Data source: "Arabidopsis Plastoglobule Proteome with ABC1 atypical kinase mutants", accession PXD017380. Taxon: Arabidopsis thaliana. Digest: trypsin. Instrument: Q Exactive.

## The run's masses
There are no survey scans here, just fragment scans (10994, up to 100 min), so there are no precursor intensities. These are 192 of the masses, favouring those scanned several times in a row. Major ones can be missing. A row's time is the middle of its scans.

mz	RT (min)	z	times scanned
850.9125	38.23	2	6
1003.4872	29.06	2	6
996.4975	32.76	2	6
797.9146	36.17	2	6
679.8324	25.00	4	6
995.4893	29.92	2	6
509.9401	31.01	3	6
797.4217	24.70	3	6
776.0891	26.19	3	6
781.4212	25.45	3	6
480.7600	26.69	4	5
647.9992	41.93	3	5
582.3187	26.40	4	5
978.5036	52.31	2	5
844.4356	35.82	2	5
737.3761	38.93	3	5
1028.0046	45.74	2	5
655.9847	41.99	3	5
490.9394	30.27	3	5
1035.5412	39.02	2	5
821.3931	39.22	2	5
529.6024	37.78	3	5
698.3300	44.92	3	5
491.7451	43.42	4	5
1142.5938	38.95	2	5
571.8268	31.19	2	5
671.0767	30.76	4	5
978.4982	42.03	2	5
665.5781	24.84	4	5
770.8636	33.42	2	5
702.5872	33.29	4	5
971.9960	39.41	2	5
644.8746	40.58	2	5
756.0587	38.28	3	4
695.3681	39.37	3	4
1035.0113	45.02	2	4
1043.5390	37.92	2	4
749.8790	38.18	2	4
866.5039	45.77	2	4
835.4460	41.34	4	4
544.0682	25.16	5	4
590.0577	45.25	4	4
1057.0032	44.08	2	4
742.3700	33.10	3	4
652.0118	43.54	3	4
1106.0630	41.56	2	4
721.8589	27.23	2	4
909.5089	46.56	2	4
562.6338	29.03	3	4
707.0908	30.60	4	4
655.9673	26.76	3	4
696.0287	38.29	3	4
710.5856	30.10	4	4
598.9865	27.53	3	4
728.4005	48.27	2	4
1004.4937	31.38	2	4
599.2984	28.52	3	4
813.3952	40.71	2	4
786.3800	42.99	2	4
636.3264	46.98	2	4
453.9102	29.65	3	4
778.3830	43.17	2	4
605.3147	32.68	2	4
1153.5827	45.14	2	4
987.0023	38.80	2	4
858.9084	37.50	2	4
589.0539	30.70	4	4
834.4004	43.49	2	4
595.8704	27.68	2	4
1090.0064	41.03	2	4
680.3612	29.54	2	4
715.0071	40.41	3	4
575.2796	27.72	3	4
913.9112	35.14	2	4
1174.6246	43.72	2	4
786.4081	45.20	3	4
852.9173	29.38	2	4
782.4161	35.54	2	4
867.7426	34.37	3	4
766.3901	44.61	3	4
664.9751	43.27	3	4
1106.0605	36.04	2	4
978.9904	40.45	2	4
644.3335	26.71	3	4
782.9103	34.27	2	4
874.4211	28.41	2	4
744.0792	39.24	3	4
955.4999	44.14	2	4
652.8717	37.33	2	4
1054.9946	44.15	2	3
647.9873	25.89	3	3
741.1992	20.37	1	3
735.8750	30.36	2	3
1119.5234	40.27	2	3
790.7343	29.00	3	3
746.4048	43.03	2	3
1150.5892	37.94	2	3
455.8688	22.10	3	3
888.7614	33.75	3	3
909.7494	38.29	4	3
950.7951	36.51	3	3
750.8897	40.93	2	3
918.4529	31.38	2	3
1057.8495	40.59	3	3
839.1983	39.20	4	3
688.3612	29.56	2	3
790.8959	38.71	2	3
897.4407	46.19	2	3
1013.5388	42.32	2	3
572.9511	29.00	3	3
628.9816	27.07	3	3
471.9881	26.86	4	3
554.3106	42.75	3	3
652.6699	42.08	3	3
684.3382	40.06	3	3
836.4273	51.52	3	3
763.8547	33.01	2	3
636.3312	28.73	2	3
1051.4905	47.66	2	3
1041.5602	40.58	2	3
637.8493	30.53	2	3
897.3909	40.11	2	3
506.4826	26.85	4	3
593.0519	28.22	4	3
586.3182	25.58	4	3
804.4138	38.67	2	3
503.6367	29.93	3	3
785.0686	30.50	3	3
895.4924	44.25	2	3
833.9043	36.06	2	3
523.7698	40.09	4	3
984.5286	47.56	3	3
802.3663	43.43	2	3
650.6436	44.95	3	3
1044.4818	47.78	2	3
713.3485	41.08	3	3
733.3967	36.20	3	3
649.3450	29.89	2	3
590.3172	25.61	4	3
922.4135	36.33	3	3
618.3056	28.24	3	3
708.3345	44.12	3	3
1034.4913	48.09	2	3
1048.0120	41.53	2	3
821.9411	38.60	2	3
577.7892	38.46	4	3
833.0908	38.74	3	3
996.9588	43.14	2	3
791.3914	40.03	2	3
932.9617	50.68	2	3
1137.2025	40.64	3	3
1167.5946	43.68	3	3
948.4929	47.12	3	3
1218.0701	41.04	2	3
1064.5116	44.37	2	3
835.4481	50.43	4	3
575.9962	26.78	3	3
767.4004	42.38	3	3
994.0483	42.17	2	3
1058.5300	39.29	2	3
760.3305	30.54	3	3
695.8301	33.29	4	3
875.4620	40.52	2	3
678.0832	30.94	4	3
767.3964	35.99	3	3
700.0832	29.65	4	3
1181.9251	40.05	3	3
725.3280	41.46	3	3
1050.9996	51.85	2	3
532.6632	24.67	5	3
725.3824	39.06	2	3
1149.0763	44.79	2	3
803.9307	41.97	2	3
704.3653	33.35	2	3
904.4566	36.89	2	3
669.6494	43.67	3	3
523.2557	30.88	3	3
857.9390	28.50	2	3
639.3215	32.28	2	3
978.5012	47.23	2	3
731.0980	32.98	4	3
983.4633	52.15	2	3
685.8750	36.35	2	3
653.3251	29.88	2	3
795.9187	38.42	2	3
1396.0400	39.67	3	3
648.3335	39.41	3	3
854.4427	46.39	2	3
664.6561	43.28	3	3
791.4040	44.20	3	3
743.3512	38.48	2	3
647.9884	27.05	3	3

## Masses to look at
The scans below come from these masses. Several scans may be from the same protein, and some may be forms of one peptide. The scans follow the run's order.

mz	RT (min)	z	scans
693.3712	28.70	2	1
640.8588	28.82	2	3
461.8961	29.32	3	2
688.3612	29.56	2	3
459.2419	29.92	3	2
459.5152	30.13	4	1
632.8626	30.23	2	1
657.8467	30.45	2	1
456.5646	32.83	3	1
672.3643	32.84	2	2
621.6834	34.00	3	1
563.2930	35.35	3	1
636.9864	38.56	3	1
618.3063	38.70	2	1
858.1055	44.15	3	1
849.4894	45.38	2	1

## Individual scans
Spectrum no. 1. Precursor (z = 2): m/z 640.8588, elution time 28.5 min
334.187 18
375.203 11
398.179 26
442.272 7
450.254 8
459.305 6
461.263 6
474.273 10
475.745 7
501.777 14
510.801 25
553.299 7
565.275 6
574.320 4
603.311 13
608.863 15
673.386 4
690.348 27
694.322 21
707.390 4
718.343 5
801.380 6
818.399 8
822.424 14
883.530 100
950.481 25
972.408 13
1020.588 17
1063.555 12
Best candidate: M(+15.99)IHPIVDQLAK
Probability correct: 99%
Alternatives: none
From: Thioredoxin M4, chloroplastic (At3g15360, Q9SEU6)
Assignments:
ion	m/z
y5	574.320
y6 +V	673.386
y8 +PI	883.530
y8(2+)	442.272
y9 +H	1020.588
y9(2+)	510.801
b3 +M(+15.99)IH	398.179
b6 +PIV	707.390
b7 +D	822.424
b8 +Q	950.481
b8(2+)	475.745
b9 +L	1063.555
b3-CH4SO	334.187
parent-CH4SO(2+)	608.863
int PIVDQ	553.299
Probably co-isolated: HNVVDEYDEQSEVAER, 3+, precursor 640.29. Ions: y3 375.203, b5 565.275, y5 603.311, y6 690.348, b6 694.322, y7 818.399, b8 972.408

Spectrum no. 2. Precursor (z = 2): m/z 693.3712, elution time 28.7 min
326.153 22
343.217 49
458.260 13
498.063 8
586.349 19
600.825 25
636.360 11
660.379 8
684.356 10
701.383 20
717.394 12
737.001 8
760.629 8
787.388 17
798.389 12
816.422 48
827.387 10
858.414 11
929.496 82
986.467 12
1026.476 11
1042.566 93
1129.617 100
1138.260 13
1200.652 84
Best candidate: NAASLLDDKDPVK
Probability correct: 99%
Alternatives: none
From: Plasma membrane fusion protein (At5g42765, F4K329)
Assignments:
ion	m/z
y4	458.260
y5 +K	586.349
y6 +D	701.383
y7 +D	816.422
y8 +L	929.496
y9 +L	1042.566
y10 +S	1129.617
y11 +A	1200.652
y11(2+)	600.825
y7-H2O	798.389
b10-NH3	1026.476
parent-H2O(2+)	684.356

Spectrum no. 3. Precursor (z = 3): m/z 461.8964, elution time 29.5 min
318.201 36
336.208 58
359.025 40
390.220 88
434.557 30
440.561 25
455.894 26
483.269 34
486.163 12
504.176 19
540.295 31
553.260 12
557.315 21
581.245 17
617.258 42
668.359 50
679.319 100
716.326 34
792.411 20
Best candidate: HVVFGQVIEGM(+15.99)K plus an aluminium ion in place of three protons (+23.958 Da), site not determined
Probability correct: 90%
Alternatives: none
From: Peptidyl-prolyl cis-trans isomerase CYP20-3, chloroplastic (CYP20-3, P34791)
Assignments:
ion	m/z
y4	504.176
y5 +I	617.258
y6 +V	716.326
b3 +HVV	336.208
b4 +F	483.269
b5 +G	540.295
b6 +Q	668.359
y4-H2O	486.163
y5-CH4SO	553.260
parent-CH4SO(3+)	440.561
parent-H2O(3+)	455.894

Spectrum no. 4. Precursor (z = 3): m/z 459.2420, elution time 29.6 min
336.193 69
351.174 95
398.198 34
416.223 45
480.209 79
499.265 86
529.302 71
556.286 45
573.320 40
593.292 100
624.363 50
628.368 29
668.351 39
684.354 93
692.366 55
Best candidate: H(+15.99)VVFGQVIEGM(+15.99)K
Probability correct: 70%
Alternatives: none
From: Peptidyl-prolyl cis-trans isomerase CYP20-3, chloroplastic (CYP20-3, P34791), if the peptide is right
Assignments:
ion	m/z
y3 +GM(+15.99)K	351.174
y4 +E	480.209
y5 +I	593.292
y6 +V	692.366
b4	499.265
b5 +G	556.286
b6 +Q	684.354
y6-CH4SO	628.368

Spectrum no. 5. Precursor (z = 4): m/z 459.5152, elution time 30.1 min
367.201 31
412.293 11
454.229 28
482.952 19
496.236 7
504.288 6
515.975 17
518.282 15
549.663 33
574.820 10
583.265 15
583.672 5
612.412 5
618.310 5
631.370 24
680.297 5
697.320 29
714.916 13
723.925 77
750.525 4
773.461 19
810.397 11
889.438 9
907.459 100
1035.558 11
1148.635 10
Best candidate: STTVGKLLKPLNSEYGK
Probability correct: 99%
Alternatives: none
From: Photosystem II reaction center protein H (psbH, P56780)
Assignments:
ion	m/z
y3 +YGK	367.201
y4 +E	496.236
y5 +S	583.265
y6 +N	697.320
y7 +L	810.397
y8 +P	907.459
y8(2+)	454.229
y9 +K	1035.558
y9(2+)	518.282
y10 +L	1148.635
y10(2+)	574.820
y11(2+) +L	631.370
y13(2+) +GK	723.925
y13(3+)	482.952
y14(2+) +V	773.461
y14(3+)	515.975
y15(3+) +T	549.663
y6-NH3	680.297
y8-H2O	889.438
y13-H2O(2+)	714.916
int GKLL	412.293

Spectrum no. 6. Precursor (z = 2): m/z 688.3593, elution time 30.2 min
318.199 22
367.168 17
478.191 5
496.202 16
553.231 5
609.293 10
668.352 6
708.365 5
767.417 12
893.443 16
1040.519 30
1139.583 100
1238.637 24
Compared with scan 3, the neutral mass is about 7.96 Da lighter. The peaks in common include that scan's b6. Shifted by that mass: that scan's y4 to 496.202, y5 to 609.293, y6 to 708.365.
Best candidate: HVVFGQVIEGM(+31.99)K
Probability correct: 85%
Alternatives: none
From: Peptidyl-prolyl cis-trans isomerase CYP20-3, chloroplastic (CYP20-3, P34791)
Assignments:
ion	m/z
y3 +GM(+31.99)K	367.168
y4 +E	496.202
y5 +I	609.293
y6 +V	708.365
y8 +GQ	893.443
y9 +F	1040.519
y10 +V	1139.583
y11 +V	1238.637
b6	668.352
b7 +V	767.417
y4-H2O	478.191

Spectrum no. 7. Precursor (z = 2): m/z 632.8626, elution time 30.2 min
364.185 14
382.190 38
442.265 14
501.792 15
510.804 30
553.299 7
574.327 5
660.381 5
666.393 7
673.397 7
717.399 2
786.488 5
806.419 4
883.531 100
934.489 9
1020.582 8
Relative to scan 1, the neutral mass is about 15.99 Da lighter. The peaks in common include that scan's y5, y6, y8, y8(2+), y9 and y9(2+). Shifted by that mass: that scan's b3 to 382.190, b7 to 806.419, b8 to 934.489.
Best candidate: MIHPIVDQLAK
Probability correct: 99%
Alternatives: none
From: Thioredoxin M4, chloroplastic (At3g15360, Q9SEU6)
Assignments:
ion	m/z
y5	574.327
y6 +V	673.397
y7 +I	786.488
y8 +P	883.531
y8(2+)	442.265
y9 +H	1020.582
y9(2+)	510.804
b3 +MIH	382.190
b7	806.419
b8 +Q	934.489
y9-H2O(2+)	501.792
b3-H2O	364.185
int PIVDQ	553.299

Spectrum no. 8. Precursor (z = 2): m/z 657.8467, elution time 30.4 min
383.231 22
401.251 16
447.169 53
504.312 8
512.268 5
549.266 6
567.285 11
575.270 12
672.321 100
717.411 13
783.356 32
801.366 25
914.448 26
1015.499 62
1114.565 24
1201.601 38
Best candidate: ISVTLEPKPDES
Probability correct: 99%
Alternatives: none
From: Protease Do-like 1, chloroplastic (DEGP1, O22609)
Assignments:
ion	m/z
y4	447.169
y5 +K	575.270
y6 +P	672.321
y7 +E	801.366
y8 +L	914.448
y9 +T	1015.499
y10 +V	1114.565
y11 +S	1201.601
y7-H2O	783.356
b4-H2O	383.231

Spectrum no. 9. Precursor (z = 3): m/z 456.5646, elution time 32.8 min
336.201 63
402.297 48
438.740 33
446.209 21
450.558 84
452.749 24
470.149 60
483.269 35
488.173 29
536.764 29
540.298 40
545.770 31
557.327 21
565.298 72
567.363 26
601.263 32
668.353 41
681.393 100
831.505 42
Relative to scan 3, this peptide measures about 16.00 Da lighter. Recurring here: that scan's b3, b4, b5 and b6. Shifted by that mass: that scan's y4 to 488.173, y5 to 601.263.
Best candidate: HVVFGQVIEGMK and an aluminium ion in place of three protons (+23.958 Da), position not fixed by the fragments
Probability correct: 90%
Alternatives: none
From: Peptidyl-prolyl cis-trans isomerase CYP20-3, chloroplastic (CYP20-3, P34791)
Assignments:
ion	m/z
y4	488.173
y5 +I	601.263
b3 +HVV	336.201
b4 +F	483.269
b5 +G	540.298
b6 +Q	668.353
b10(2+)	545.770
b10-H2O(2+)	536.764
parent-H2O(3+)	450.558

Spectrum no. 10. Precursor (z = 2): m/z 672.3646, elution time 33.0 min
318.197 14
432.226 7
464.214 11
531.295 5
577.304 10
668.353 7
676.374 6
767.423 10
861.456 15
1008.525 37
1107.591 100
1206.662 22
Relative to scan 9, this peptide measures about 23.96 Da lighter. The peaks in common include scan 9's b6. Shifted by that mass: that scan's y4 to 464.214, y5 to 577.304.
Best candidate: HVVFGQVIEGMK
Probability correct: 99%
Alternatives: none
From: Peptidyl-prolyl cis-trans isomerase CYP20-3, chloroplastic (CYP20-3, P34791)
Assignments:
ion	m/z
y4	464.214
y5 +I	577.304
y6 +V	676.374
y8 +GQ	861.456
y9 +F	1008.525
y10 +V	1107.591
y11 +V	1206.662
b6	668.353
b7 +V	767.423
b3-H2O	318.197
int VFGQ	432.226

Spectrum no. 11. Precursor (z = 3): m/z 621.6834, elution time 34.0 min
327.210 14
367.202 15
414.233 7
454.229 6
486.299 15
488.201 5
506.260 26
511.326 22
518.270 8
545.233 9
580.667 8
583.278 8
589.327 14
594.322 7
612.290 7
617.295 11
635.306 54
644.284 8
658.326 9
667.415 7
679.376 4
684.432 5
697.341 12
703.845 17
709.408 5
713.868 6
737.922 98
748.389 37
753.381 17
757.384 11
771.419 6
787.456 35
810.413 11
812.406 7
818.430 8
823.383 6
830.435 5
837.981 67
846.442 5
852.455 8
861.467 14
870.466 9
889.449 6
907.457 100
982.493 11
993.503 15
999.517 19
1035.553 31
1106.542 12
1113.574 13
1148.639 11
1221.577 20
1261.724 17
Compared with scan 5, this peptide measures about 28.00 Da heavier. The peaks in common include scan 5's y3, y5, y7, y8, y8(2+), y9 and y10. Moved by the same mass, divided by the ion's charge: scan 5's y13(2+) to 737.922, y14(2+) to 787.456.
Best candidate: STTVGK(+27.99)LLKPLNSEYGK
Probability correct: 90%
Alternatives: none
From: Photosystem II reaction center protein H (psbH, P56780)
Assignments:
ion	m/z
y3 +YGK	367.202
y5 +SE	583.278
y7 +LN	810.413
y8 +P	907.457
y8(2+)	454.229
y9 +K	1035.553
y10 +L	1148.639
y11 +L	1261.724
y12(2+) +K(+27.99)	709.408
y13(2+) +G	737.922
y14(2+) +V	787.456
y15(2+) +T	837.981
y8-H2O	889.449

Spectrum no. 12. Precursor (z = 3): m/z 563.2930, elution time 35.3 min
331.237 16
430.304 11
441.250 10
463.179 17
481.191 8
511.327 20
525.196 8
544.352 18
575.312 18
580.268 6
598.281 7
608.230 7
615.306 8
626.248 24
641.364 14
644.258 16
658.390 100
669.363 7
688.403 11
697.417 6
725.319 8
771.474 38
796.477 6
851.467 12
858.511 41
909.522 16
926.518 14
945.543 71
Best candidate: YYSETVSSLNNVLAK
Probability correct: 99%
Alternatives: none
From: Oxygen-evolving enhancer protein 3-2, chloroplastic (PSBQ2, Q41932)
Assignments:
ion	m/z
y3 +LAK	331.237
y4 +V	430.304
y5 +N	544.352
y6 +N	658.390
y7 +L	771.474
y8 +S	858.511
y9 +S	945.543
b5	644.258
y6-NH3	641.364
b4-H2O	525.196
b5-H2O	626.248
b6-H2O	725.319
int LNNV	441.250

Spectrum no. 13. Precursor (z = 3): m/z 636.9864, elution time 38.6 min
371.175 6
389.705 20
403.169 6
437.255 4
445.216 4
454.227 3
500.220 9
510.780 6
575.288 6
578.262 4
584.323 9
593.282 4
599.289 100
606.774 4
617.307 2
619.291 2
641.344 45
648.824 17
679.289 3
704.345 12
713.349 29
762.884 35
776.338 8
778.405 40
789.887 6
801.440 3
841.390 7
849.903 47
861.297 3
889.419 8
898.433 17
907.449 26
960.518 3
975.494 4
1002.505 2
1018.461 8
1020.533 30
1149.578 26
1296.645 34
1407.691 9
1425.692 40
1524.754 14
Best candidate: not identified

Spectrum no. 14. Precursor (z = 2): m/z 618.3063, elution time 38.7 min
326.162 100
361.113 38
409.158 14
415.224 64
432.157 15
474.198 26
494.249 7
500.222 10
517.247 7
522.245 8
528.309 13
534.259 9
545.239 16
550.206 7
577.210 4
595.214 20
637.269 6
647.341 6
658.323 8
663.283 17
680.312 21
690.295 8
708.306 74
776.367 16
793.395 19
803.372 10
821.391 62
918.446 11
Best candidate: IYAC(+71.04)GELPLDA
Probability correct: 35%
Alternatives: none
From: Peptidyl-prolyl cis-trans isomerase CYP20-3, chloroplastic (CYP20-3, P34791), if the peptide is right
Assignments:
ion	m/z
y4	415.224
y5 +L	528.309
b4	522.245
b6 +GE	708.306
b7 +L	821.391
b8 +P	918.446
b6-H2O	690.295
b7-H2O	803.372
a4	494.249
a6	680.312
a7	793.395
int YAC(+71.04)	409.158
int AC(+71.04)GE	432.157

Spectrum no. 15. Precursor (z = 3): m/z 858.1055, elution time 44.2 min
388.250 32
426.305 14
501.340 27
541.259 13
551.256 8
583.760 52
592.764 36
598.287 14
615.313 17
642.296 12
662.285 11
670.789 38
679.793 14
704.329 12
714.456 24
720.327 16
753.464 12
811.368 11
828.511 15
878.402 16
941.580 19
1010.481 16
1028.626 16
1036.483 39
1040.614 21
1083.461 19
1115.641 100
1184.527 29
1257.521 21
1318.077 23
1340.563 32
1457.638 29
Best candidate: SSPDAEKYYSETVSSLNNVLAKLG
Probability correct: 90%
Alternatives: none
From: Oxygen-evolving enhancer protein 3-2, chloroplastic (PSBQ2, Q41932)
Assignments:
ion	m/z
y4	388.250
y5 +L	501.340
y7 +NV	714.456
y9 +LN	941.580
y10 +S	1028.626
y11 +S	1115.641
b8	878.402
b11 +YSE	1257.521
b12(2+) +T	679.793
b13 +V	1457.638
b19(2+)	1036.483
b12-H2O	1340.563
b12-H2O(2+)	670.789
b13-H2O(2+)	720.327
int PDAEK	541.259
int PDAEKY	704.329

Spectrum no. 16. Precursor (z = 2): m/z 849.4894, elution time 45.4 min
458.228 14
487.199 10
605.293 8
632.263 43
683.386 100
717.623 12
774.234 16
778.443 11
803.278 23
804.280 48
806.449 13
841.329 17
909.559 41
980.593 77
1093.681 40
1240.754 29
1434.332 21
Best candidate: SELQFLALLPSLRPN
Probability correct: 90%
Alternatives: none
From: NAD(P)H-quinone oxidoreductase subunit N, chloroplastic (ndhN, Q9LVM2)
Assignments:
ion	m/z
y6	683.386
y8 +LL	909.559
y9 +A	980.593
y10 +L	1093.681
y11 +F	1240.754
b4	458.228
b5 +F	605.293

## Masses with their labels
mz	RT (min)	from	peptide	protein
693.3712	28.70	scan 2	NAASLLDDKDPVK	Plasma membrane fusion protein (F4K329)
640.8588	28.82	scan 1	M(+15.99)IHPIVDQLAK	At3g15360
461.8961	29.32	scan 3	HVVFGQVIEGM(+15.99)K and an aluminium ion in place of three protons (+23.958 Da), position not fixed by the fragments	CYP20-3
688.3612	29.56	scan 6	HVVFGQVIEGM(+31.99)K	CYP20-3
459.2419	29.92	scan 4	H(+15.99)VVFGQVIEGM(+15.99)K (uncertain)	CYP20-3, if the peptide is right
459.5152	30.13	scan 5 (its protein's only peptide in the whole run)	STTVGKLLKPLNSEYGK	psbH (rests on one peptide)
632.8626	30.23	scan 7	MIHPIVDQLAK	At3g15360
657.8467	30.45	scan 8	ISVTLEPKPDES	DEGP1
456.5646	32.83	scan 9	HVVFGQVIEGMK plus an aluminium ion in place of three protons (+23.958 Da), site not determined	CYP20-3
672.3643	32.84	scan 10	HVVFGQVIEGMK	CYP20-3
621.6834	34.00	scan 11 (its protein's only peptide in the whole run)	STTVGK(+27.99)LLKPLNSEYGK	psbH (rests on one peptide)
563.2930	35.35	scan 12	YYSETVSSLNNVLAK	PSBQ2
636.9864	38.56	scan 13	unlabelled	-
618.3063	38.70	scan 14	IYAC(+71.04)GELPLDA (only a guess)	CYP20-3, if the peptide is right
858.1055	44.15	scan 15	SSPDAEKYYSETVSSLNNVLAKLG	PSBQ2
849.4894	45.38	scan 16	SELQFLALLPSLRPN	ndhN

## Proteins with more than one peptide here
- Scans 12 and 15: 2 peptides of Oxygen-evolving enhancer protein 3-2, chloroplastic (PSBQ2, Q41932). These scans cover residues 207-230 of its 230 residues.